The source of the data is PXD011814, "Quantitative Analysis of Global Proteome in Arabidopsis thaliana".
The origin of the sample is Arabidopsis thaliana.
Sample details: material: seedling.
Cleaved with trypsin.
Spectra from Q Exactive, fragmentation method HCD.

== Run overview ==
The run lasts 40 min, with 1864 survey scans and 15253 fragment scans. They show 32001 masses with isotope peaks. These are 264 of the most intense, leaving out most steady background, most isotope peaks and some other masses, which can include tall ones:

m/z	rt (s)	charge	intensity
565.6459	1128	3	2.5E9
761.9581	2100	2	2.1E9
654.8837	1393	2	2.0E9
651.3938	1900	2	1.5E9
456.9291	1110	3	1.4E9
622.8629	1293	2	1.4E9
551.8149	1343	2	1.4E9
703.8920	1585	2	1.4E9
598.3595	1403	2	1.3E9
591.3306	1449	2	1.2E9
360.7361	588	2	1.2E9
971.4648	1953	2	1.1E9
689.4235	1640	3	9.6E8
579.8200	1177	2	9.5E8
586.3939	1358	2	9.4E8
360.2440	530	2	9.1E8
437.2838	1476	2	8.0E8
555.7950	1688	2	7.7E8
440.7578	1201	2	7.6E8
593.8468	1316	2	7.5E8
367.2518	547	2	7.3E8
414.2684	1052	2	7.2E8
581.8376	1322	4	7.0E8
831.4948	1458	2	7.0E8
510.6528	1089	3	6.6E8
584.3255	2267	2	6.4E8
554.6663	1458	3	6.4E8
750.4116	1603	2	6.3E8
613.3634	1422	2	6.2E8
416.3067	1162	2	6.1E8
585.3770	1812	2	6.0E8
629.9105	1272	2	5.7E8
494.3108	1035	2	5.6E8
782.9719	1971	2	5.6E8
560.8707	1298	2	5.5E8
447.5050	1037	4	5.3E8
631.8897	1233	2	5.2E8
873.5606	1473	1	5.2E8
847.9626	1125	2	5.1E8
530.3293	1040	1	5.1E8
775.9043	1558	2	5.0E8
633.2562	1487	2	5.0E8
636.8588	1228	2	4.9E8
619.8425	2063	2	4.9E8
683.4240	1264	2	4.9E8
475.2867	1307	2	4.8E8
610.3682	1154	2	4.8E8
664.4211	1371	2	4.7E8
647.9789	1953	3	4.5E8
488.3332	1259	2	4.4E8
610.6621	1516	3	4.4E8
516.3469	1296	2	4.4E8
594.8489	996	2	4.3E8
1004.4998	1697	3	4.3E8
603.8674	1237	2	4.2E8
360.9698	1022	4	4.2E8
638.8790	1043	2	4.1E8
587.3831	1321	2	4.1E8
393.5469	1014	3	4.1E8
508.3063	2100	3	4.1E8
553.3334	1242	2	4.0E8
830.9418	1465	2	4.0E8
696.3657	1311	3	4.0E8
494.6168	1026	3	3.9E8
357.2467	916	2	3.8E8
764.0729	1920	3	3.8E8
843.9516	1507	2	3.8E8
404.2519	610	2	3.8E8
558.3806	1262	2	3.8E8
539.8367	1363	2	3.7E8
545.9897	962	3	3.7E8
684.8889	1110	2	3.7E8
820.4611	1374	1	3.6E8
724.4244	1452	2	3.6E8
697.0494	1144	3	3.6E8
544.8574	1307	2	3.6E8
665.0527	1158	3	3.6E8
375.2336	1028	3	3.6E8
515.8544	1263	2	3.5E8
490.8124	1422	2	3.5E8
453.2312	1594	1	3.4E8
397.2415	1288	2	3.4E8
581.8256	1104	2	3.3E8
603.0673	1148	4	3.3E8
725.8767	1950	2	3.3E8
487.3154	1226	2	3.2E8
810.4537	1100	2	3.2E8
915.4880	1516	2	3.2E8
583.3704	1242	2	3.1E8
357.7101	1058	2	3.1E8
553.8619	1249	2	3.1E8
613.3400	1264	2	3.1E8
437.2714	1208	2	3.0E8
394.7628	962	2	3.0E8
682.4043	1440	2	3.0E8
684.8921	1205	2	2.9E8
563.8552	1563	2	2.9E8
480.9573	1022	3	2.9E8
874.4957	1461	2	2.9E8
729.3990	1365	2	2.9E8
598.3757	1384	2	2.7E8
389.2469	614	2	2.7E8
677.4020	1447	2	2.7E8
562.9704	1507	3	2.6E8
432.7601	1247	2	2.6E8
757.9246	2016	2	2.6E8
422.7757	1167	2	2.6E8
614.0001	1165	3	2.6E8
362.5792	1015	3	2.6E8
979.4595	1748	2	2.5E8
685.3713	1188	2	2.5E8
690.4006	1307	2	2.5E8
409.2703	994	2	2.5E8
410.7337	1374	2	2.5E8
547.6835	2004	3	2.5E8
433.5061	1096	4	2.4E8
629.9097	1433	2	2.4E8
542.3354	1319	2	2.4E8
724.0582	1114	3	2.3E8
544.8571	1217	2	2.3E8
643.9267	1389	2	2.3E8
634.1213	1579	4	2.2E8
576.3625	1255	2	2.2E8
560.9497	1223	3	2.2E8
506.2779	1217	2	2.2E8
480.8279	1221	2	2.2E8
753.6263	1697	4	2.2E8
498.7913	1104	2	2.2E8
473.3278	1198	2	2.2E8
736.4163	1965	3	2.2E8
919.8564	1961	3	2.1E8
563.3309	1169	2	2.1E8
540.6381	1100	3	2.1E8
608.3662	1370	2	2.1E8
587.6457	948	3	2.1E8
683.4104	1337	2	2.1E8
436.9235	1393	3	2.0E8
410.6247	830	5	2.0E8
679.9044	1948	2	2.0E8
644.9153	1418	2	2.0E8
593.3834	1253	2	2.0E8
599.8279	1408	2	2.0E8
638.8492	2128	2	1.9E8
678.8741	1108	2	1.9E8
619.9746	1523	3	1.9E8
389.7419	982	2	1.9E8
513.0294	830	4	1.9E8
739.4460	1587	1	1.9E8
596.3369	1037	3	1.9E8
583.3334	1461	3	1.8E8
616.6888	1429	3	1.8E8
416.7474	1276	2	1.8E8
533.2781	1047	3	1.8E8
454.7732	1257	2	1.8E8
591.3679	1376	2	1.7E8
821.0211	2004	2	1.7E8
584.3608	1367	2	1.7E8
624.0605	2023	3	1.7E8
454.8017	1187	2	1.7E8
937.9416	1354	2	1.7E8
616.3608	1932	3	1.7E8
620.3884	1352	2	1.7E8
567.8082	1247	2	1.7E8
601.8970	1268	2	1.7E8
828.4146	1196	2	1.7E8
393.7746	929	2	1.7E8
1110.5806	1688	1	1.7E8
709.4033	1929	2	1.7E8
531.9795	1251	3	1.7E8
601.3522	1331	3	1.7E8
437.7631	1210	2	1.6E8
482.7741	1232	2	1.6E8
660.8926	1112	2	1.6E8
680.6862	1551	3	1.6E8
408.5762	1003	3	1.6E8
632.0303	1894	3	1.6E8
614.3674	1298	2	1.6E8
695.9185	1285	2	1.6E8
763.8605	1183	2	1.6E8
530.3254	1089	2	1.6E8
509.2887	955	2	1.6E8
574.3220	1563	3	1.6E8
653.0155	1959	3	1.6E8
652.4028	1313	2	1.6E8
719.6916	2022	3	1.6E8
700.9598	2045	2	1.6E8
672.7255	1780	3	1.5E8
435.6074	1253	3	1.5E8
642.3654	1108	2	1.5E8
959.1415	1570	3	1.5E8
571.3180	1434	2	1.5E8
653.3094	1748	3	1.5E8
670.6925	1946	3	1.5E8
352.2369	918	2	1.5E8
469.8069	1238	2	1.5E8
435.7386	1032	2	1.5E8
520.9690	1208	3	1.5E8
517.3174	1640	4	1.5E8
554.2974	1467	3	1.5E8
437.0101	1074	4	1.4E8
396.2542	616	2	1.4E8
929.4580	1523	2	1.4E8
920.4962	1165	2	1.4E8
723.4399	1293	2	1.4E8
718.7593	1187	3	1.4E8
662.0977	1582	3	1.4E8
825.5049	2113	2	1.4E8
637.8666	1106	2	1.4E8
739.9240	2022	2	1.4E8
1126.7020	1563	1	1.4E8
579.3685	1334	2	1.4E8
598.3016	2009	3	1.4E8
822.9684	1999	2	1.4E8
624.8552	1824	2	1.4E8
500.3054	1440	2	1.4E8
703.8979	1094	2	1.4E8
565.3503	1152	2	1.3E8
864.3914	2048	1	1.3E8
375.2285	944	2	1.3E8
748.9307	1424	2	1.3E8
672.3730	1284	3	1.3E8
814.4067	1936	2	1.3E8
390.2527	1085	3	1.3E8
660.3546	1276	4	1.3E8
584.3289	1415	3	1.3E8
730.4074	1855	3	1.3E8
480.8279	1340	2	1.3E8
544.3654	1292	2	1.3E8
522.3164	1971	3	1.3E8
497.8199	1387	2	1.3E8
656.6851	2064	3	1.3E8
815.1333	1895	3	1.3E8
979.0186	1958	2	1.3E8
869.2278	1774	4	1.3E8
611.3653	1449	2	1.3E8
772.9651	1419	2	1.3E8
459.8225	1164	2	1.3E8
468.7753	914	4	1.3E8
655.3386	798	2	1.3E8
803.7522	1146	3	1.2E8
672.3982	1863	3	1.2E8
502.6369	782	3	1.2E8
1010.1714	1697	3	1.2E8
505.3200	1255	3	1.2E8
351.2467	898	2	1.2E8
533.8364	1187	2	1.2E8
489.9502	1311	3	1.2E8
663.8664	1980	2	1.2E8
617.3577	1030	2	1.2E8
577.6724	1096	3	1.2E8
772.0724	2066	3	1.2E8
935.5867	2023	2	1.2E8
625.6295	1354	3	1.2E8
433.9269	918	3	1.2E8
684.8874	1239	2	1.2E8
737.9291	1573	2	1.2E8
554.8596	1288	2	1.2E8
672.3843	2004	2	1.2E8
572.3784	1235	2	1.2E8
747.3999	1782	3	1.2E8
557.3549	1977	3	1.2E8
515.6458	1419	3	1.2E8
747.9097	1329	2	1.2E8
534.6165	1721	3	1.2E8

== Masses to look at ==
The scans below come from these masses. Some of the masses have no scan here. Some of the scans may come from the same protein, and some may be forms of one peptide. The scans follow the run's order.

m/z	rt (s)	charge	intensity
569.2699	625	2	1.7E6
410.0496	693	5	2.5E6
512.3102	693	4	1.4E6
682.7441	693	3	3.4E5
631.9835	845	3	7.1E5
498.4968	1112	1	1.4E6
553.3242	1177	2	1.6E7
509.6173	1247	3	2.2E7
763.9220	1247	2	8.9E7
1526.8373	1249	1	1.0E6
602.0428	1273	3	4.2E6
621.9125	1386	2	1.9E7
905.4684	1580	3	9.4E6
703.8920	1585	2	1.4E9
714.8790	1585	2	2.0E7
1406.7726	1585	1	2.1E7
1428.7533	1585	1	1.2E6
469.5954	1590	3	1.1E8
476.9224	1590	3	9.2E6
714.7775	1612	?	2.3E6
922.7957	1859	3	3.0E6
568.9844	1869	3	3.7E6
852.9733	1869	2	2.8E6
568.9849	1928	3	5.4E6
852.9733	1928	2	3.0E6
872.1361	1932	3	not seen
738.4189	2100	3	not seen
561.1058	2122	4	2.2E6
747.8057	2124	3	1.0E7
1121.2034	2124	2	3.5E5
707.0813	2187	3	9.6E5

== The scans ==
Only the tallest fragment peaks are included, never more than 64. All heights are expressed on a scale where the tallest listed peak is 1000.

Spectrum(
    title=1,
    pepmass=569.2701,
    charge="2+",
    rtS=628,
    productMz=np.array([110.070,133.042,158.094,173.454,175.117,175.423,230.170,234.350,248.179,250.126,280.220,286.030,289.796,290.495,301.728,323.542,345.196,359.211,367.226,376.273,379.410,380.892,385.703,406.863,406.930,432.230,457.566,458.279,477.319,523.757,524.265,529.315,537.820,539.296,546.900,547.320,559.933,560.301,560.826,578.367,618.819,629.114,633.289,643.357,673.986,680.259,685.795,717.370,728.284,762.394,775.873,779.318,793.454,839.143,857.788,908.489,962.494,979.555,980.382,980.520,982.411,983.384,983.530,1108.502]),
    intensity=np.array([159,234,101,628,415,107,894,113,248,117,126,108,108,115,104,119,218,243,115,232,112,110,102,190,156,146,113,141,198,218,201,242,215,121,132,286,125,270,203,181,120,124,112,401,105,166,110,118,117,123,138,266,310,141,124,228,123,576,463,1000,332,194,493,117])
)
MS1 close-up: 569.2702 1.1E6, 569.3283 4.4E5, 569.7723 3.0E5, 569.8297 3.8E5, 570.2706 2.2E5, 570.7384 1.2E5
Annotated peaks:
175.117: y1 +R
680.259: y5
779.318: y6 +V
359.211: b1 +(tmt)-E
458.279: b2 +V
529.315: b3 +A
643.357: b4 +N
158.094: y1-NH3
133.042: Imm-C(cam)
230.170: cleaved tag
Best match: (tmt)-EVANC(cam)C(cam)R, 0.90
Source protein: Clustered mitochondria protein homolog (AT9943_LOCUS13402, A0A7G2EQQ3)

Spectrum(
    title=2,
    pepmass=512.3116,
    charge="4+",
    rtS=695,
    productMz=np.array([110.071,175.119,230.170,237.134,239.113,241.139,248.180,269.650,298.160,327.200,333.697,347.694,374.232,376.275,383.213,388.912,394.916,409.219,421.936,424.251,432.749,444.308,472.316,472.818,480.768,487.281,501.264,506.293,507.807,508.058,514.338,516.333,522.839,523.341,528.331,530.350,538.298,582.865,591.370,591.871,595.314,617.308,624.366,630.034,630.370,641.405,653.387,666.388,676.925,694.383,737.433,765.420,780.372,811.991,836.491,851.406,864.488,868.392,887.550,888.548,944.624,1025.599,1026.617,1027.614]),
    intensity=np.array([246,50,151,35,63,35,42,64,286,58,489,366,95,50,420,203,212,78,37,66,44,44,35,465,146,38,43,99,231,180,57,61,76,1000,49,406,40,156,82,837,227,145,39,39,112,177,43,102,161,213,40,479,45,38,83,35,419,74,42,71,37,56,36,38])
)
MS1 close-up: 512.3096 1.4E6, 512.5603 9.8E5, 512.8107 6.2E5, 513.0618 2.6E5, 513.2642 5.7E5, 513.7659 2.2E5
Annotated peaks:
376.275: y1 +K(tmt)
530.350: y3 +PG
444.308: y4^2+ +K(tmt)
944.624: y5 +G
472.818: y5^2+
523.341: y6^2+ +T
591.871: y7^2+ +H
394.916: y7^3+
641.405: y8^2+ +V
676.925: y9^2+ +A
811.991: y13^2+
424.251: b2 +(tmt)-GH
241.139: b3^2+ +G
538.298: b4 +G
269.650: b4^2+
595.314: b5 +G
298.160: b5^2+
694.383: b6 +V
347.694: b6^2+
765.420: b7 +A
383.213: b7^2+
864.488: b8 +V
432.749: b8^2+
506.293: b12^3+
514.338: y6-H2O^2+
582.865: y7-H2O^2+
666.388: a6
836.491: a8
507.807: parent-H2O^4+
508.058: parent-NH3^4+
237.134: int. VH
239.113: int. HT
327.200: int. GVAV
409.219: int. AVHT
516.333: int. TGK(tmt)
110.071: Imm-H
230.170: cleaved tag
Best match: (tmt)-GHGGGVAVHTGK(tmt)PGK(tmt), 0.99
Source protein: BURP domain protein RD22 (RD22, Q08298)

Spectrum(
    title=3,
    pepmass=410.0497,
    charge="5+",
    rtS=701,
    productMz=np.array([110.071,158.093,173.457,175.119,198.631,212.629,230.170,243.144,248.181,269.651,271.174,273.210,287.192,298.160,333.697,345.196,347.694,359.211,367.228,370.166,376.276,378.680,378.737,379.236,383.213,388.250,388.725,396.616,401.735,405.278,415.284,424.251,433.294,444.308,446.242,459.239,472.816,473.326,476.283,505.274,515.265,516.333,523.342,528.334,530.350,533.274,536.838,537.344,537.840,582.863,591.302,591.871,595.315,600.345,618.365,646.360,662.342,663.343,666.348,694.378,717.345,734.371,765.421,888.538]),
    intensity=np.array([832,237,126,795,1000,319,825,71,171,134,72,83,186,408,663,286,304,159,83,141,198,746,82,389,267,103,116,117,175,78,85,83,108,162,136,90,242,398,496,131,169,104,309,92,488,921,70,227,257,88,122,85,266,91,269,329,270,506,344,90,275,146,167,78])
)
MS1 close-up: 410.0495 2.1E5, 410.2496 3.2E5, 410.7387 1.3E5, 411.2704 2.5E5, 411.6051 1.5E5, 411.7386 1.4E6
Same neutral mass as scan 2, in a different charge state and at about the same time. Recurring here: that scan's b7, b7^2+, y1, y3, y4^2+, y5^2+, y6^2+ and y7^2+.
Annotated peaks:
376.276: y1 +K(tmt)
433.294: y2 +G
530.350: y3 +P
444.308: y4^2+ +K(tmt)
472.816: y5^2+ +G
523.342: y6^2+ +T
591.871: y7^2+ +H
287.192: b1 +(tmt)-G
424.251: b2 +H
212.629: b2^2+
269.651: b4^2+ +GG
595.315: b5 +G
298.160: b5^2+
694.378: b6 +V
347.694: b6^2+
765.421: b7 +A
383.213: b7^2+
415.284: y2-H2O
582.863: y7-H2O^2+
516.333: int. TGK(tmt)
110.071: Imm-H
230.170: cleaved tag
Best match: (tmt)-GHGGGVAVHTGK(tmt)PGK(tmt), 0.99
Source protein: BURP domain protein RD22 (RD22, Q08298)

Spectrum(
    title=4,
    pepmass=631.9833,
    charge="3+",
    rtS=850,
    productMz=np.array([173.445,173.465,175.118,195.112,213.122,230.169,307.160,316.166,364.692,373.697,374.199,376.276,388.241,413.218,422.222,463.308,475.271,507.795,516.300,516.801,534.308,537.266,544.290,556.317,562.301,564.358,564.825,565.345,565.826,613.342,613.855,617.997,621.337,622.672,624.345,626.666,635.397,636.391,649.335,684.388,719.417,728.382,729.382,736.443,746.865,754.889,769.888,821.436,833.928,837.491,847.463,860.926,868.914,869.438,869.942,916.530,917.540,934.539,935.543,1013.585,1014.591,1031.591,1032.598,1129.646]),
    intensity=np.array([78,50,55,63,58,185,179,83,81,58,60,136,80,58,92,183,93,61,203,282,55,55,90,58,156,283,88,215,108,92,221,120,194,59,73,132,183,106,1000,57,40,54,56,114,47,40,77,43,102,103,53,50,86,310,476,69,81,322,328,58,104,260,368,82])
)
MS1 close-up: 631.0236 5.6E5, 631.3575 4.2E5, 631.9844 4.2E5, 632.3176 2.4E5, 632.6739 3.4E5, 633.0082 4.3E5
Annotated peaks: -
Best match: not identified

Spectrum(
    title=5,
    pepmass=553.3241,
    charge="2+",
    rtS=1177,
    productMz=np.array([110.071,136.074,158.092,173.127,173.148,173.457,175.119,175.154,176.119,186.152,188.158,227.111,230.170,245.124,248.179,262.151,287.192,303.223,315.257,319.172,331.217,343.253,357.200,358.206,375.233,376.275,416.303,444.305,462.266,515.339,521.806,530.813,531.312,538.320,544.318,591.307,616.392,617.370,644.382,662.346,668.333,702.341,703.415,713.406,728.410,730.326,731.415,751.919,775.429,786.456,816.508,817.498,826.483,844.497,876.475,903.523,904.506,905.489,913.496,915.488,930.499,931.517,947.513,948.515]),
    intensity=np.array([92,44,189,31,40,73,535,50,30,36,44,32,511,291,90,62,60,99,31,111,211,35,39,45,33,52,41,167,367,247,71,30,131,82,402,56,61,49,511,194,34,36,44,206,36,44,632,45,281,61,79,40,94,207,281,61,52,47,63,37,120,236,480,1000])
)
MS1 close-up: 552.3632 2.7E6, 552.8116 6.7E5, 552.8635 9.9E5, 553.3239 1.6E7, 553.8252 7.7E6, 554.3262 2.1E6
Annotated peaks:
175.119: y1 +R
262.151: y2 +S
375.233: y3 +L
462.266: y4 +S
591.307: y5 +E
662.346: y6 +A
775.429: y7 +L
331.217: b1 +(tmt)-T
444.305: b2 +L
515.339: b3 +A
644.382: b4 +E
731.415: b5 +S
844.497: b6 +L
158.092: y1-NH3
245.124: y2-NH3
358.206: y3-NH3
713.406: b5-H2O
826.483: b6-H2O
303.223: a1
416.303: a2
703.415: a5
816.508: a6
544.318: parent-H2O^2+
230.170: cleaved tag
Best match: (tmt)-TLAESLSR, 0.99
Source protein: AT2G34560 protein (CCP1, B9DGC0)

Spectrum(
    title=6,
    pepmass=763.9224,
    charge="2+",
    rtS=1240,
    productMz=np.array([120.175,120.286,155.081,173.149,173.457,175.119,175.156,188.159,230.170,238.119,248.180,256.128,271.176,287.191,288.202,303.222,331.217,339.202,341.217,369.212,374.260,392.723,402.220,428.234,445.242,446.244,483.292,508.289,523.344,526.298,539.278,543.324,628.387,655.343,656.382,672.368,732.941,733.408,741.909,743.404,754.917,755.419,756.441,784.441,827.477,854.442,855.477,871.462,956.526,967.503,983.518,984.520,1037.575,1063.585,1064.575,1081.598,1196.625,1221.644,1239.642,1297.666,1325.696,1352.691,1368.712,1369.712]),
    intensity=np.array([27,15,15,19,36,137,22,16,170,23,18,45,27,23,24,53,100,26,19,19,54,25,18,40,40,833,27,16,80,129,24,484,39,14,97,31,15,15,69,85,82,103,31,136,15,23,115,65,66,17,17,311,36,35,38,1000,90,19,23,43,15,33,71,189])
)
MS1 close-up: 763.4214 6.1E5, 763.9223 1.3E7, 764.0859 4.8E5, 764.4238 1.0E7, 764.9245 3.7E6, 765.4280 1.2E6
Annotated peaks:
175.119: y1 +R
288.202: y2 +I
543.324: y5 +PGT
672.368: y6 +E
743.404: y7 +A
871.462: y8 +Q
1081.598: y10 +PL
1196.625: y11 +D
331.217: b1 +(tmt)-T
446.244: b2 +D
656.382: b4 +PL
784.441: b5 +Q
855.477: b6 +A
984.520: b7 +E
1239.642: b10 +PGT
271.176: y2-NH3
526.298: y5-NH3
655.343: y6-NH3
854.442: y8-NH3
1063.585: y10-H2O
1064.575: y10-NH3
428.234: b2-H2O
303.222: a1
628.387: a4
756.441: a5
827.477: a6
956.526: a7
754.917: parent-H2O^2+
155.081: int. PG
238.119: int. PGT-H2O
256.128: int. PGT
339.202: int. PLQ
369.212: int. PGTI
539.278: int. PLQAE
230.170: cleaved tag
755.419: parent-H2O^2+ iso1
Best match: (tmt)-TDPLQAEPGTIR, 0.99
Source protein: Nucleoside diphosphate kinase II, chloroplastic (NDPK2, O64903)

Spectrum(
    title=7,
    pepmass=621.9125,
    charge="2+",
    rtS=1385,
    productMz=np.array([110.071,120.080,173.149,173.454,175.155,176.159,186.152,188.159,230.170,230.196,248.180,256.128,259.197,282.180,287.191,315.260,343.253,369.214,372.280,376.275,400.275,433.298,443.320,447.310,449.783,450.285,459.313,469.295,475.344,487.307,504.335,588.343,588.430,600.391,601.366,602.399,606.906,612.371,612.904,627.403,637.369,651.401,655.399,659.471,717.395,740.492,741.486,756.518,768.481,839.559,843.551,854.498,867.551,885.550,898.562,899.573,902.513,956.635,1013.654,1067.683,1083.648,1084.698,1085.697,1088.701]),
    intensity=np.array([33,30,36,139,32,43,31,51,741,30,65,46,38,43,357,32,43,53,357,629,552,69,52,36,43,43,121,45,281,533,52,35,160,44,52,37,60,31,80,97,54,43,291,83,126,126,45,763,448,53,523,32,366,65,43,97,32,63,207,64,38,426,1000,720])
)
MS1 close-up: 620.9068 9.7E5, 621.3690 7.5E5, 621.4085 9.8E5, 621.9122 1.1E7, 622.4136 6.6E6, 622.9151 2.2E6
Annotated peaks:
376.275: y1 +K(tmt)
475.344: y2 +V
588.430: y3 +L
659.471: y4 +A
756.518: y5 +P
843.551: y6 +S
956.635: y7 +I
287.191: b1 +(tmt)-G
400.275: b2 +I
487.307: b3 +S
655.399: b5 +PA
768.481: b6 +L
867.551: b7 +V
469.295: b3-H2O
259.197: a1
372.280: a2
459.313: a3
627.403: a5
839.559: a7
612.904: parent-H2O^2+
256.128: int. SPA
282.180: int. PAL
369.214: int. ISPA
230.170: cleaved tag
Best match: (tmt)-GISPALVK(tmt), 0.99
Source protein: Polyprotein of EF-Ts, chloroplastic (PETs, Q9SZD6)

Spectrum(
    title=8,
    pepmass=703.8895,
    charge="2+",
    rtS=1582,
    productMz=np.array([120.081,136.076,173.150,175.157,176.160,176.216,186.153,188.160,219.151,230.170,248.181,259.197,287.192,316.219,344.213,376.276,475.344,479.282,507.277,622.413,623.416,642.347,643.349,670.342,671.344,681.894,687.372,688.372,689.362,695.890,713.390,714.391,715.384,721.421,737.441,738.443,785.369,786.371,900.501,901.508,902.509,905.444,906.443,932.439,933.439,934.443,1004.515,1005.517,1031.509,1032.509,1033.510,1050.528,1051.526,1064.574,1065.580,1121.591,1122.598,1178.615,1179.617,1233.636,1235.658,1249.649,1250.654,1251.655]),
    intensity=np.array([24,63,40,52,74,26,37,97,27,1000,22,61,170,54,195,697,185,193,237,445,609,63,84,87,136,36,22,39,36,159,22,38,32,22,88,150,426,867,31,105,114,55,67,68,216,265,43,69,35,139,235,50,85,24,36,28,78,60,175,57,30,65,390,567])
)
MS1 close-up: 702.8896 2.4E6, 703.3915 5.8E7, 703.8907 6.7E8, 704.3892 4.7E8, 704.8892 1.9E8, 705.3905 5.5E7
Annotated peaks:
376.276: y1 +K(tmt)
475.344: y2 +V
622.413: y3 +F
737.441: y4 +D
900.501: y5 +Y
287.192: b1 +(tmt)-G
344.213: b2 +G
507.277: b3 +Y
670.342: b4 +Y
785.369: b5 +D
932.439: b6 +F
1031.509: b7 +V
259.197: a1
316.219: a2
479.282: a3
642.347: a4
120.081: Imm-F
136.076: Imm-Y
230.170: cleaved tag
Best match: (tmt)-GGYYDFVK(tmt), 0.99
Source protein: Beta carbonic anhydrase 1, chloroplastic (BCA1, P27140)

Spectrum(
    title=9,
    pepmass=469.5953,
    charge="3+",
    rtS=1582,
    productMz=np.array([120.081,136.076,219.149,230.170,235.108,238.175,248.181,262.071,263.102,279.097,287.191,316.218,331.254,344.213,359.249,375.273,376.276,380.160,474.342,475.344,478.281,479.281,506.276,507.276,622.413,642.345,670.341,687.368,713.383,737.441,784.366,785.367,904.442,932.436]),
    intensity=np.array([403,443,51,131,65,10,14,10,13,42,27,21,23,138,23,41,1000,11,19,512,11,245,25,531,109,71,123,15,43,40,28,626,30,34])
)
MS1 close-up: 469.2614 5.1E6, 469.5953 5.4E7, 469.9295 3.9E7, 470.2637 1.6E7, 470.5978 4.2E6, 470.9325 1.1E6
The same neutral mass as scan 8, in a different charge state and at about the same time. Shared peaks include scan 8's b3, b4, b5, b6, y1, y2, y3 and y4.
Annotated peaks:
376.276: y1 +K(tmt)
475.344: y2 +V
238.175: y2^2+
622.413: y3 +F
737.441: y4 +D
287.191: b1 +(tmt)-G
344.213: b2 +G
507.276: b3 +Y
670.341: b4 +Y
785.367: b5 +D
932.436: b6 +F
359.249: y1-NH3
316.218: a2
479.281: a3
642.345: a4
904.442: a6
235.108: int. DF-CO
263.102: int. DF
279.097: int. YD
120.081: Imm-F
136.076: Imm-Y
230.170: cleaved tag
Best match: (tmt)-GGYYDFVK(tmt), 0.99
Source protein: Beta carbonic anhydrase 1, chloroplastic (BCA1, P27140)

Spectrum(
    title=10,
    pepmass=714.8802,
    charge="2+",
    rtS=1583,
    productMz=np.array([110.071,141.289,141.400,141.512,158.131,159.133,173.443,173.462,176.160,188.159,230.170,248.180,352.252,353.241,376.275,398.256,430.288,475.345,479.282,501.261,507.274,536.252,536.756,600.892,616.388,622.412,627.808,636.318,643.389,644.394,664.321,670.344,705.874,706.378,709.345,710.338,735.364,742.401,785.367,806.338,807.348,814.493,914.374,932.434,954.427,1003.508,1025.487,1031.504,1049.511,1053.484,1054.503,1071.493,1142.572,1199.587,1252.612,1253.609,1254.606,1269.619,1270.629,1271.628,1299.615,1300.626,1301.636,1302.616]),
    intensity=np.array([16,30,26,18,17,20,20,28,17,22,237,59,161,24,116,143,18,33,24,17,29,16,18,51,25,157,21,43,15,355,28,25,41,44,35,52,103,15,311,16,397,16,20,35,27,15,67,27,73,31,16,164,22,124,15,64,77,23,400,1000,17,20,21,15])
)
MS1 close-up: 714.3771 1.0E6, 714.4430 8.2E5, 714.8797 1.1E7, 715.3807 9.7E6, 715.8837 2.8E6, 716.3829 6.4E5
Against scan 8, this peptide measures about 21.98 Da heavier. Recurring here: scan 8's b3, b4, y1, y2 and y3. Shifted by that mass: that scan's b5 to 807.348, b6 to 954.427, b7 to 1053.484.
Annotated peaks:
376.275: y1 +K(tmt)
475.345: y2 +V
622.412: y3 +F
1142.572: y7
507.274: b3 +(tmt)-GGY
670.344: b4 +Y
807.348: b5 +D(na)
954.427: b6 +F
1053.484: b7 +V
742.401: y4-NH3
479.282: a3
1025.487: a7
705.874: parent-H2O^2+
706.378: parent-NH3^2+
230.170: cleaved tag
Best match: (tmt)-GGYYDFVK(tmt) plus a sodium ion in place of a proton (+21.982 Da), site not determined, 0.90
Source protein: Beta carbonic anhydrase 1, chloroplastic (BCA1, P27140)

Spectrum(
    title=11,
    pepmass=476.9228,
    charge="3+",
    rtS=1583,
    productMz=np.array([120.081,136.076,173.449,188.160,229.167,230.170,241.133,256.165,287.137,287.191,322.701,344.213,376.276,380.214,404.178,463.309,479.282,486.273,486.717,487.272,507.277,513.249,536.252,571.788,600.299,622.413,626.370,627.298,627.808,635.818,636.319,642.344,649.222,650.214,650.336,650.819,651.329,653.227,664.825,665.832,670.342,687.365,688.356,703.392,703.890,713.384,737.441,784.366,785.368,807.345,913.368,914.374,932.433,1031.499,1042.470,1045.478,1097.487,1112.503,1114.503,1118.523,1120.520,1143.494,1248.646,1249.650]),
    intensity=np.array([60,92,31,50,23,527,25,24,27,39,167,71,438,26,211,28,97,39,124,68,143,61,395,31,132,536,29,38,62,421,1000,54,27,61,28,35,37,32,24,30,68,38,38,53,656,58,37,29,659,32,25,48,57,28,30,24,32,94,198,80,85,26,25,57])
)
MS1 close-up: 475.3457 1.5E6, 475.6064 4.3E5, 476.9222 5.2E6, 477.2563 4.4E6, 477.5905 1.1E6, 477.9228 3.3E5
The same neutral mass as scan 10, in a different charge state and at about the same time. The peaks in common include that scan's b3, b4, b5, y1 and y3.
Annotated peaks:
376.276: y1 +K(tmt)
622.413: y3 +FV
380.214: y4^2+ +D(na)
571.788: y7^2+ +GYY
287.191: b1 +(tmt)-G
344.213: b2 +G
507.277: b3 +Y
670.342: b4 +Y
807.345: b5 +D(na)
479.282: a3
642.344: a4
120.081: Imm-F
136.076: Imm-Y
230.170: cleaved tag
Best match: (tmt)-GGYYDFVK(tmt) plus a sodium ion in place of a proton (+21.982 Da), site not determined, 0.90
Source protein: Beta carbonic anhydrase 1, chloroplastic (BCA1, P27140)

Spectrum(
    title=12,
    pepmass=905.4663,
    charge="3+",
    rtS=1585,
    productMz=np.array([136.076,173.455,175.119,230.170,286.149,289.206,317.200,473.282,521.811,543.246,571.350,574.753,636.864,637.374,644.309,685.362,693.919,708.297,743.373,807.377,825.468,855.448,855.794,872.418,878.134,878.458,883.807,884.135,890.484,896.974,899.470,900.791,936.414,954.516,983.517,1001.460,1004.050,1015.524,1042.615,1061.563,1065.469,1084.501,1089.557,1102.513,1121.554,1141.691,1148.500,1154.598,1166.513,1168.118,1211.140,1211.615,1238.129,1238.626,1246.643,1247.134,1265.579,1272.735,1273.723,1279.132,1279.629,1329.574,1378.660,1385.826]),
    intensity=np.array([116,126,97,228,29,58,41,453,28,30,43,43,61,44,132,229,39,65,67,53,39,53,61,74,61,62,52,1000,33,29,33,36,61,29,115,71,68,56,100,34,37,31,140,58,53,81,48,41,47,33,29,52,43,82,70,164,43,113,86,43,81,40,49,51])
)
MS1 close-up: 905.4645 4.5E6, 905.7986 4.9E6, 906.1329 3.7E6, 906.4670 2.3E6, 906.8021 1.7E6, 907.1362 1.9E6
Annotated peaks:
175.119: y1 +R
473.282: y4 +GIQ
685.362: y6 +PD
1042.615: y7 +K(tmt)
521.811: y7^2+
1141.691: y8 +V
571.350: y8^2+
1272.735: y9 +M
636.864: y9^2+
1385.826: y10 +I
825.468: y12^2+ +TY
954.516: y14^2+ +EE
1004.050: y15^2+ +V
1061.563: y16^2+ +D
317.200: b1 +(tmt)-S
708.297: b4 +M(ox)ED
807.377: b5 +V
936.414: b6 +E
1065.469: b7 +E
1166.513: b8 +T
1329.574: b9 +Y
1015.524: b13^2+
1121.554: b15^2+ +PD
286.149: y2-NH3
644.309: b4-CH4SO
872.418: b6-CH4SO
1001.460: b7-CH4SO
1102.513: b8-CH4SO
1148.500: b8-H2O
1265.579: b9-CH4SO
1378.660: b10-CH4SO
289.206: a1
884.135: parent-CH4SO^3+
899.470: parent-H2O^3+
136.076: Imm-Y
230.170: cleaved tag
Best match: (tmt)-SM(ox)EDVEETYIMVK(tmt)PDGIQR, 0.99
Source protein: Nucleoside diphosphate kinase II, chloroplastic (NDPK2, O64903)

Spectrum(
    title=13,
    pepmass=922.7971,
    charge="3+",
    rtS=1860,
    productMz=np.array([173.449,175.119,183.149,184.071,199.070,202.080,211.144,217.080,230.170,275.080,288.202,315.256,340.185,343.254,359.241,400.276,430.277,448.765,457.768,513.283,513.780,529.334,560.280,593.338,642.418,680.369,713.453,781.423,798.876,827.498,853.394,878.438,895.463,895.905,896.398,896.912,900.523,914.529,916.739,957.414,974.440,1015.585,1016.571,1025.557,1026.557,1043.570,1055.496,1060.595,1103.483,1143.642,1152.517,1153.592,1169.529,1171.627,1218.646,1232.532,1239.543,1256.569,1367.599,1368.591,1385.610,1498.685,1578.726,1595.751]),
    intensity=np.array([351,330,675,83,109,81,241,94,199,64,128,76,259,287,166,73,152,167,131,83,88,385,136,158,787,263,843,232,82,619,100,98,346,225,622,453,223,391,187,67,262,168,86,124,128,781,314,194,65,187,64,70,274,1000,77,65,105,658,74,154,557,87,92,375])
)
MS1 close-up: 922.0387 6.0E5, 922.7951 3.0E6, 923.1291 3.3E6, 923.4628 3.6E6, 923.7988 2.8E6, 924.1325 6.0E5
Annotated peaks:
175.119: y1 +R
288.202: y2 +L
359.241: y3 +A
430.277: y4 +A
593.338: y5 +Y
680.369: y6 +S
781.423: y7 +T
895.463: y8 +N
1055.496: y9 +C(cam)
1169.529: y10 +N
1256.569: y11 +S
1385.610: y12 +E
1498.685: y13 +I
1595.751: y14 +P
343.254: b1 +(tmt)-L
529.334: b2 +W
642.418: b3 +L
713.453: b4 +A
827.498: b5 +N
914.529: b6 +S
1043.570: b7 +E
1171.627: b8 +Q
878.438: y8-NH3
1152.517: y10-NH3
1239.543: y11-NH3
1367.599: y12-H2O
1368.591: y12-NH3
1578.726: y14-NH3
853.394: y15-H2O^2+
1025.557: b7-H2O
1026.557: b7-NH3
315.256: a1
1143.642: a8
183.149: int. PI-CO
184.071: int. NS-H2O
199.070: int. SE-H2O
202.080: int. NS
211.144: int. PI
217.080: int. SE
275.080: int. NC(cam)
340.185: int. PIE
230.170: cleaved tag
Best match: (tmt)-LWLANSEQPIESNC(cam)NTSYAALR, 0.99
Source protein: hypothetical protein (At1g27090, A0A178W3A8)

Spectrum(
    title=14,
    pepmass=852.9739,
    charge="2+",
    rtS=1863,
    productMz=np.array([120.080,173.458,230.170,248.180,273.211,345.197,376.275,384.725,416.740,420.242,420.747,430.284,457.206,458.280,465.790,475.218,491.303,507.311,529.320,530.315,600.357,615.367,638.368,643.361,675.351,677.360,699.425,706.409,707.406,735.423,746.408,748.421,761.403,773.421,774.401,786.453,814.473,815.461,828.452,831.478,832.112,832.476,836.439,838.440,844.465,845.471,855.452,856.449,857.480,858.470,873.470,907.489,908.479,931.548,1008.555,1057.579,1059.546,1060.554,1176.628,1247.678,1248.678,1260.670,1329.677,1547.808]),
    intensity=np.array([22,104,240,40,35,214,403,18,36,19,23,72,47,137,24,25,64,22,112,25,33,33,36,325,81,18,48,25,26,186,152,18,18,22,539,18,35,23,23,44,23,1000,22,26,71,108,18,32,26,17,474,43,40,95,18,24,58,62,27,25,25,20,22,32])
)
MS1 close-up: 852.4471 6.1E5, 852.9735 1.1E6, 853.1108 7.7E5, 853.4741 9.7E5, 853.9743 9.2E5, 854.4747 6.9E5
Annotated peaks:
376.275: y1 +K(tmt)
491.303: y2 +D
638.368: y3 +F
735.423: y4 +P
832.476: y5 +P
416.740: y5^2+
931.548: y6 +V
1176.628: y8 +NM
345.197: b1 +(tmt)-N(deam)
458.280: b2 +I
529.320: b3 +A
643.361: b4 +N
774.401: b5 +M
873.470: b6 +V
1329.677: b10
814.473: y5-H2O
855.452: b6-H2O
856.449: b6-NH3
430.284: a2
615.367: a4
746.408: a5
845.471: a6
844.465: parent-NH3^2+
457.206: int. PPFD
120.080: Imm-F
230.170: cleaved tag
Best match: (tmt)-N(deam)IANMVPPFDK(tmt), 0.99
Source protein: Beta carbonic anhydrase 1, chloroplastic (BCA1, P27140) (or a close relative)

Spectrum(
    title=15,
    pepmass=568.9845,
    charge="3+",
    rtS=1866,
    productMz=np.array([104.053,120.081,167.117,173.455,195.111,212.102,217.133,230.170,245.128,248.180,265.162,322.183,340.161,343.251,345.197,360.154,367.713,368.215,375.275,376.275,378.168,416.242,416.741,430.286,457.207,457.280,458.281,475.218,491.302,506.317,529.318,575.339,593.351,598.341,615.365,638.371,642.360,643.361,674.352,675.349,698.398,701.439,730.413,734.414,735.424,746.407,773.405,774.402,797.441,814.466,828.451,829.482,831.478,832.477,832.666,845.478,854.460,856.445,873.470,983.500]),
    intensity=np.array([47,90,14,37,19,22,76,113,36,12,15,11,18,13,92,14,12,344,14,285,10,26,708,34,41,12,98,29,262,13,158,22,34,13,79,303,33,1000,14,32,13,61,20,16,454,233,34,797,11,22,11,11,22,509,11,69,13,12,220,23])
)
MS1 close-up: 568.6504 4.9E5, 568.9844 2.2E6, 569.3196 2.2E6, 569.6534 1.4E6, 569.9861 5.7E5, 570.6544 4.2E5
The same neutral mass as scan 14, in a different charge state and at about the same time. Shared peaks include scan 14's b5, b6, y1, y2, y3, y4, y5 and y5^2+.
Annotated peaks:
376.275: y1 +K(tmt)
491.302: y2 +D
638.371: y3 +F
735.424: y4 +P
368.215: y4^2+
832.477: y5 +P
416.741: y5^2+
345.197: b1 +(tmt)-N(deam)
458.281: b2 +I
529.318: b3 +A
643.361: b4 +N
774.402: b5 +M
873.470: b6 +V
814.466: y5-H2O
856.445: b6-NH3
430.286: a2
615.365: a4
746.407: a5
845.478: a6
167.117: int. PP-CO
195.111: int. PP
217.133: int. PF-CO
245.128: int. PF
360.154: int. PFD
457.207: int. PPFD
104.053: Imm-M
120.081: Imm-F
230.170: cleaved tag
Best match: (tmt)-N(deam)IANMVPPFDK(tmt), 0.99
Source protein: Beta carbonic anhydrase 1, chloroplastic (BCA1, P27140) (or a close relative)

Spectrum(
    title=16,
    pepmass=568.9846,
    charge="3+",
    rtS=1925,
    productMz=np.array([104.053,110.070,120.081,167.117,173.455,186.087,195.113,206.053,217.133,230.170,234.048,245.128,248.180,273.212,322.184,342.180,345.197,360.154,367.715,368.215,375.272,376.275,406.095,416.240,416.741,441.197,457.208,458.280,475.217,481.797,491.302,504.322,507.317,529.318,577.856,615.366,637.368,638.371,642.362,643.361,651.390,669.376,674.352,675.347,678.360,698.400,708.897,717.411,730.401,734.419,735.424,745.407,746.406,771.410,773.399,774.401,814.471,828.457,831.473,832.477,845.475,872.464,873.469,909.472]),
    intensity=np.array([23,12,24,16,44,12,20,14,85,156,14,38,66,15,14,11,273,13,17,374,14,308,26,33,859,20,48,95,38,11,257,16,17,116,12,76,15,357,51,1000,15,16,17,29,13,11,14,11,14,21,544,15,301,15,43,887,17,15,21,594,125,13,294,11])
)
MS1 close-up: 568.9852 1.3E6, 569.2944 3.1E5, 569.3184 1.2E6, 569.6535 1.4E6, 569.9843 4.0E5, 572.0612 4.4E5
Same precursor as scan 15. The peaks in common include that scan's b6, y1, y2, y3, y4, y4^2+, y5 and y5^2+.
Annotated peaks:
376.275: y1 +K(tmt)
491.302: y2 +D
638.371: y3 +F
735.424: y4 +P
368.215: y4^2+
832.477: y5 +P
416.741: y5^2+
345.197: b1 +(tmt)-N(deam)
458.280: b2 +I
529.318: b3 +A
643.361: b4 +N
774.401: b5 +M
873.469: b6 +V
717.411: y4-H2O
814.471: y5-H2O
615.366: a4
746.406: a5
845.475: a6
167.117: int. PP-CO
186.087: int. AN
195.113: int. PP
217.133: int. PF-CO
245.128: int. PF
342.180: int. PPF
360.154: int. PFD
457.208: int. PPFD
104.053: Imm-M
120.081: Imm-F
230.170: cleaved tag
Best match: (tmt)-N(deam)IANMVPPFDK(tmt), 0.99
Source protein: Beta carbonic anhydrase 1, chloroplastic (BCA1, P27140) (or a close relative)

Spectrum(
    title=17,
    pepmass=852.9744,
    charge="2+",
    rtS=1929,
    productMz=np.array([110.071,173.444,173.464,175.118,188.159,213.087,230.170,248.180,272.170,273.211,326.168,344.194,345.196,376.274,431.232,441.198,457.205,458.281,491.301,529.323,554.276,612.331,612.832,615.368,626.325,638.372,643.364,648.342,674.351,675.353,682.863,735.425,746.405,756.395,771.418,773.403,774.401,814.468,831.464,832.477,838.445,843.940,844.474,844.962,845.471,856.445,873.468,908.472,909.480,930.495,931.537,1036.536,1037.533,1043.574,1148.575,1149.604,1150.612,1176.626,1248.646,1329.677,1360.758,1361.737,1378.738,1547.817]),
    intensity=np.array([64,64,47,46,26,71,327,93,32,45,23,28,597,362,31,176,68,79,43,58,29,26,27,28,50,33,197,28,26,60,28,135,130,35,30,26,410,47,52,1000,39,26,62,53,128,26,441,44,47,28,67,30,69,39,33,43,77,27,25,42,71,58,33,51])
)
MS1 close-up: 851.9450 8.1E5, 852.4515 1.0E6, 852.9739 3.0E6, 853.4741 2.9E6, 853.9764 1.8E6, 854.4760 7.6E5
Same precursor as scan 14. Shared peaks include scan 14's b10, y1, y2, y3, y4, y5, y6 and y8.
Annotated peaks:
376.274: y1 +K(tmt)
491.301: y2 +D
638.372: y3 +F
735.425: y4 +P
832.477: y5 +P
931.537: y6 +V
1176.626: y8 +NM
1360.758: y10 +IA
345.196: b1 +(tmt)-N(deam)
458.281: b2 +I
529.323: b3 +A
643.364: b4 +N
774.401: b5 +M
873.468: b6 +V
1329.677: b10
814.468: y5-H2O
626.325: b4-NH3
756.395: b5-H2O
856.445: b6-NH3
615.368: a4
746.405: a5
845.471: a6
457.205: int. PPFD
230.170: cleaved tag
Best match: (tmt)-N(deam)IANMVPPFDK(tmt), 0.99
Source protein: Beta carbonic anhydrase 1, chloroplastic (BCA1, P27140) (or a close relative)

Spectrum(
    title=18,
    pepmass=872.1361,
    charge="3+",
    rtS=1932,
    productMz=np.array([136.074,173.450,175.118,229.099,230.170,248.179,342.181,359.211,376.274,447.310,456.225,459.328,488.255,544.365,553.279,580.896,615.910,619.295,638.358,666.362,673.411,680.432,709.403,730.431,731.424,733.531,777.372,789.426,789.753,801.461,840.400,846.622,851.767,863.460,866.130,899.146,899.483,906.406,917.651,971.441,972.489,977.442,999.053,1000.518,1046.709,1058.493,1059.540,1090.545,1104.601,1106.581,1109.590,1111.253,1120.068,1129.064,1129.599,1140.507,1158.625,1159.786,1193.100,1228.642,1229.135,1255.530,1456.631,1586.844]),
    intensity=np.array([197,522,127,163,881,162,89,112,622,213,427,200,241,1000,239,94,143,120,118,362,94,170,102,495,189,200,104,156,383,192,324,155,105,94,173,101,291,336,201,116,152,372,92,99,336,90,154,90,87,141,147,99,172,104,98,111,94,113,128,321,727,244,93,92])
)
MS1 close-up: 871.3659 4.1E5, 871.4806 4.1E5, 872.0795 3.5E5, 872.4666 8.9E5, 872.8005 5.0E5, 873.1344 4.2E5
Annotated peaks:
376.274: y1 +K(tmt)
733.531: y2 +K(tmt)
846.622: y3 +L
917.651: y4 +A
459.328: y4^2+
1046.709: y5 +E
1159.786: y6 +I
615.910: y7^2+ +A
680.432: y8^2+ +E
359.211: b1 +(tmt)-E
488.255: b2 +E
619.295: b3 +M
777.372: b5 +GT
906.406: b6 +E
977.442: b7 +A
1140.507: b8 +Y
1255.530: b9 +D
1120.068: b16^2+
866.130: parent-H2O^3+
136.074: Imm-Y
230.170: cleaved tag
Best match: (tmt)-EEMGTEAYDEAIEALK(tmt)K(tmt), 0.99
Source protein: Beta carbonic anhydrase 1, chloroplastic (BCA1, P27140)

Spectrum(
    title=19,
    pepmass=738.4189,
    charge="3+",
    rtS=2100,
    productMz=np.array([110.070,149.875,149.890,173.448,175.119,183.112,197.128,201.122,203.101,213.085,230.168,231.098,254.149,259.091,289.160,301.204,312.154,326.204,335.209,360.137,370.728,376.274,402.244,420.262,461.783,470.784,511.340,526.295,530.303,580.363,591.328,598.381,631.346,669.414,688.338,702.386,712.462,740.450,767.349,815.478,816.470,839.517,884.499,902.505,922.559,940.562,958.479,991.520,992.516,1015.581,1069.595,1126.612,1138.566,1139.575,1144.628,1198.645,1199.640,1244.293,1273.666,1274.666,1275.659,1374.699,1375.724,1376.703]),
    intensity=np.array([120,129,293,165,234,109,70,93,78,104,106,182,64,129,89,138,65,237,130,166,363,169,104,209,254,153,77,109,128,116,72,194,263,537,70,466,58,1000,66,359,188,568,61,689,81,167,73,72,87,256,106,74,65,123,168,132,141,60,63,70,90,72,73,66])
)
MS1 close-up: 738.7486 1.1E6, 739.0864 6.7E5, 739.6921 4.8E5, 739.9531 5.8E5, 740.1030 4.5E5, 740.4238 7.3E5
Annotated peaks:
175.119: y1 +R
289.160: y2 +N
402.244: y3 +L
530.303: y4 +Q
631.346: y5 +T
702.386: y6 +A
815.478: y7 +L
902.505: y8 +S
1015.581: y9 +I
1144.628: y10 +E
1273.666: y11 +E
1374.699: y12 +T
301.204: b1 +(tmt)-A
511.340: b3 +PL
598.381: b4 +S
669.414: b5 +A
740.450: b6 +A
839.517: b7 +V
940.562: b8 +T
1069.595: b9 +E
1198.645: b10 +E
884.499: y8-H2O
1126.612: y10-H2O
580.363: b4-H2O
922.559: b8-H2O
183.112: int. LS-H2O
201.122: int. LS
203.101: int. TE-CO
213.085: int. TE-H2O
231.098: int. TE
259.091: int. EE
360.137: int. TEE
230.168: cleaved tag
1199.640: b10 iso1
1274.666: y11 iso1
1275.659: y11 iso2
Best match: (tmt)-APLSAAVTEEISLATQLNR, 0.99
Source protein: hypothetical protein (At1g27090, A0A178W3A8)

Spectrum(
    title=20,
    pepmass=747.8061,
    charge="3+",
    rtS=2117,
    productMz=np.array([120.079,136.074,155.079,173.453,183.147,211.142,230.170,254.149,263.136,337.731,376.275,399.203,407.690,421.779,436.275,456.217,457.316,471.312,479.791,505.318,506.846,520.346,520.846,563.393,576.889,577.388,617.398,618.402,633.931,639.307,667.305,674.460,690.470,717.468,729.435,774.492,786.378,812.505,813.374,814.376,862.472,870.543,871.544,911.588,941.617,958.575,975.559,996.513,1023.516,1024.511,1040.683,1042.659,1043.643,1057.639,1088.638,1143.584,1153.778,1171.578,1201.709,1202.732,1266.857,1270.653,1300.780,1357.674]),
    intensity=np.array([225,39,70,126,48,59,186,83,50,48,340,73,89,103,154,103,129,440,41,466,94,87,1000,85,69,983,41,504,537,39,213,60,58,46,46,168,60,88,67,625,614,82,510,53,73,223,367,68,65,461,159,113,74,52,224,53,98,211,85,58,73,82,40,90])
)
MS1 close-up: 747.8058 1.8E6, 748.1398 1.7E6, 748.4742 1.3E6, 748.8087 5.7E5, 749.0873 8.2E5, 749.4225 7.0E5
Annotated peaks:
376.275: y1 +K(tmt)
505.318: y2 +E
618.402: y3 +L
862.472: y5 +DE
975.559: y6 +I
1088.638: y7 +L
1201.709: y8 +I
1300.780: y9 +V
674.460: b2 +(tmt)-SK(tmt)
337.731: b2^2+
421.779: b4^2+ +PA
941.617: b5 +V
471.312: b5^2+
1040.683: b6 +V
520.846: b6^2+
1153.778: b7 +I
577.388: b7^2+
1266.857: b8 +L
633.931: b8^2+
690.470: b9^2+ +I
812.505: b11^2+ +DE
729.435: y4-H2O
230.170: cleaved tag
Best match: (tmt)-SK(tmt)PAVVILIDELEK(tmt), 0.99
Source protein: hypothetical protein (At1g27090, A0A178W3A8)

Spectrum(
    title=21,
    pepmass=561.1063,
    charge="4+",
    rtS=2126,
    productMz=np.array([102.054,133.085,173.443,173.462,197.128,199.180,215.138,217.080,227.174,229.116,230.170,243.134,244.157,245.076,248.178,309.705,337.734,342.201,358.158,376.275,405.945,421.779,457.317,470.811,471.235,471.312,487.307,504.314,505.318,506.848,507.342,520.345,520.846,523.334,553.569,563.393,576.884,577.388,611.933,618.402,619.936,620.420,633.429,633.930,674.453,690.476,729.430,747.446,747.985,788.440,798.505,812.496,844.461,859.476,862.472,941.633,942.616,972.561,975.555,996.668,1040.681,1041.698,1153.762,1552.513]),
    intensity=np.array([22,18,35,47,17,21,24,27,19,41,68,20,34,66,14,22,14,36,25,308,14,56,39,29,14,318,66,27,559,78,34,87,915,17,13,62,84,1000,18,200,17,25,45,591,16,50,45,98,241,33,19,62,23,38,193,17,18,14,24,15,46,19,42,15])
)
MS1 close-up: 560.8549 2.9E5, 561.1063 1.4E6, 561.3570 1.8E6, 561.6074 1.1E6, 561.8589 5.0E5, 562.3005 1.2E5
The same neutral mass as scan 20, in a different charge state and at about the same time. Recurring here: scan 20's b7^2+, b8^2+, b9^2+, y1, y2, y3, y5 and y6.
Annotated peaks:
376.275: y1 +K(tmt)
505.318: y2 +E
618.402: y3 +L
309.705: y3^2+
747.446: y4 +E
862.472: y5 +D
975.555: y6 +I
674.453: b2 +(tmt)-SK(tmt)
337.734: b2^2+
421.779: b4^2+ +PA
471.312: b5^2+ +V
1040.681: b6 +V
520.846: b6^2+
1153.762: b7 +I
577.388: b7^2+
633.930: b8^2+ +L
690.476: b9^2+ +I
747.985: b10^2+ +D
487.307: y2-H2O
244.157: y2-H2O^2+
729.430: y4-H2O
844.461: y5-H2O
199.180: int. IL-CO
215.138: int. EL-CO
217.080: int. DE-CO
227.174: int. IL
229.116: int. ID
243.134: int. EL
245.076: int. DE
342.201: int. LID
358.158: int. IDE
102.054: Imm-E
230.170: cleaved tag
Best match: (tmt)-SK(tmt)PAVVILIDELEK(tmt), 0.99
Source protein: hypothetical protein (At1g27090, A0A178W3A8)

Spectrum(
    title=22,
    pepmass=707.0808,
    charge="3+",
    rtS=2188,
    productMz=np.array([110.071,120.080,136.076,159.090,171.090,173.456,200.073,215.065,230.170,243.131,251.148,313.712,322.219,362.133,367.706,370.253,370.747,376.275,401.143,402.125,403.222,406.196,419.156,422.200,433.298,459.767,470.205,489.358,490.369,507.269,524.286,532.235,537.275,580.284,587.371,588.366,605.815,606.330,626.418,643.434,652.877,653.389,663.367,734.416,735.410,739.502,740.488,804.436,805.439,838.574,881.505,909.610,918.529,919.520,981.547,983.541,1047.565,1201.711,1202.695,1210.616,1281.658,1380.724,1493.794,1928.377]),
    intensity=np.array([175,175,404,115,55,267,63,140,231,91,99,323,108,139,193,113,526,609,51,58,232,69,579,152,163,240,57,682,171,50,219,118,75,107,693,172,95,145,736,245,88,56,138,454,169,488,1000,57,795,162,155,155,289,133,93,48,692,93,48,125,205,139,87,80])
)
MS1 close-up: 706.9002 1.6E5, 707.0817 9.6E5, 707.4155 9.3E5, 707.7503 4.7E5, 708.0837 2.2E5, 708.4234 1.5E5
Annotated peaks:
376.275: y1 +K(tmt)
489.358: y2 +L
626.418: y3 +H
313.712: y3^2+
739.502: y4 +L
370.253: y4^2+
838.574: y5 +V
909.610: y6 +A
1201.711: y8 +EY
507.269: b3 +(tmt)-YGG
663.367: b5 +VG
734.416: b6 +A
805.439: b7 +A
918.529: b8 +I
1047.565: b9 +E
1210.616: b10 +Y
1281.658: b11 +A
1380.724: b12 +V
1493.794: b13 +L
243.131: int. IE
251.148: int. LH
406.196: int. IEY
110.071: Imm-H
136.076: Imm-Y
230.170: cleaved tag
Best match: (tmt)-YGGVGAAIEYAVLHLK(tmt), 0.99
Source protein: Beta carbonic anhydrase 1, chloroplastic (BCA1, P27140)

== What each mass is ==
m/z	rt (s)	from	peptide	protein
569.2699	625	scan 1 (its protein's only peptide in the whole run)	(tmt)-EVANC(cam)C(cam)R	Clustered mitochondria protein homolog (A0A7G2EQQ3) (rests on one peptide)
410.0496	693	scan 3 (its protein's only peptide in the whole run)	(tmt)-GHGGGVAVHTGK(tmt)PGK(tmt)	RD22 (rests on one peptide)
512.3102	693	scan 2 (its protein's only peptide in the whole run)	(tmt)-GHGGGVAVHTGK(tmt)PGK(tmt)	RD22 (rests on one peptide)
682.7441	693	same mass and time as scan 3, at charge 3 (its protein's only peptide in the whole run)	(tmt)-GHGGGVAVHTGK(tmt)PGK(tmt)	RD22 (rests on one peptide)
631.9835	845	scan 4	not assigned	-
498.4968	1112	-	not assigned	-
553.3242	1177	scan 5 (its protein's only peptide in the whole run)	(tmt)-TLAESLSR	CCP1 (rests on one peptide)
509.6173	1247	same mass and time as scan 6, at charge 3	(tmt)-TDPLQAEPGTIR	NDPK2
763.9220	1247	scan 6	(tmt)-TDPLQAEPGTIR	NDPK2
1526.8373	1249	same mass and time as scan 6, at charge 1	(tmt)-TDPLQAEPGTIR	NDPK2
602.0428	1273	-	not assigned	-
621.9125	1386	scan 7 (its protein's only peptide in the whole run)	(tmt)-GISPALVK(tmt)	PETs (rests on one peptide)
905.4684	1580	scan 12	(tmt)-SM(ox)EDVEETYIMVK(tmt)PDGIQR	NDPK2
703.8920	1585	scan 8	(tmt)-GGYYDFVK(tmt)	BCA1
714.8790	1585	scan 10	(tmt)-GGYYDFVK(tmt), carrying a sodium ion in place of a proton (+21.982 Da) at an undetermined site	BCA1
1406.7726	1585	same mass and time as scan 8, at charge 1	(tmt)-GGYYDFVK(tmt)	BCA1
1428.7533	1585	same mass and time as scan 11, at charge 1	(tmt)-GGYYDFVK(tmt) plus a sodium ion in place of a proton (+21.982 Da), site not determined	BCA1
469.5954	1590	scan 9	(tmt)-GGYYDFVK(tmt)	BCA1
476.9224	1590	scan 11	(tmt)-GGYYDFVK(tmt) with a sodium ion in place of a proton (+21.982 Da); the site is not settled	BCA1
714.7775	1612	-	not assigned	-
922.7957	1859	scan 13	(tmt)-LWLANSEQPIESNC(cam)NTSYAALR	hypothetical protein (A0A178W3A8)
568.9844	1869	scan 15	(tmt)-N(deam)IANMVPPFDK(tmt)	BCA1 (or a close relative)
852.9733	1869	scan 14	(tmt)-N(deam)IANMVPPFDK(tmt)	BCA1 (or a close relative)
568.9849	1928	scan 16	(tmt)-N(deam)IANMVPPFDK(tmt)	BCA1 (or a close relative)
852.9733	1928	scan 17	(tmt)-N(deam)IANMVPPFDK(tmt)	BCA1 (or a close relative)
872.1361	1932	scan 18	(tmt)-EEMGTEAYDEAIEALK(tmt)K(tmt)	BCA1
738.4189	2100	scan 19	(tmt)-APLSAAVTEEISLATQLNR	hypothetical protein (A0A178W3A8)
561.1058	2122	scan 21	(tmt)-SK(tmt)PAVVILIDELEK(tmt)	hypothetical protein (A0A178W3A8)
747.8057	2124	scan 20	(tmt)-SK(tmt)PAVVILIDELEK(tmt)	hypothetical protein (A0A178W3A8)
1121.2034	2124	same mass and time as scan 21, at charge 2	(tmt)-SK(tmt)PAVVILIDELEK(tmt)	hypothetical protein (A0A178W3A8)
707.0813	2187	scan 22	(tmt)-YGGVGAAIEYAVLHLK(tmt)	BCA1

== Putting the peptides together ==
- Scans 6 and 12: 2 peptides of Nucleoside diphosphate kinase II, chloroplastic (NDPK2, O64903). These scans cover residues 79-97 and 173-184 of its 231 residues.
- Scans 8, 9, 10, 11, 14, 15, 16, 17, 18 and 22: 4 peptides of Beta carbonic anhydrase 1, chloroplastic (BCA1, P27140). These scans cover residues 76-92, 190-200, 203-218 and 311-318 of its 347 residues. 1 of the peptides could also come from a close relative.
- Scans 13, 19, 20 and 21: 3 peptides of hypothetical protein (At1g27090, A0A178W3A8). These scans cover residues 55-68, 71-89 and 207-228 of its 420 residues.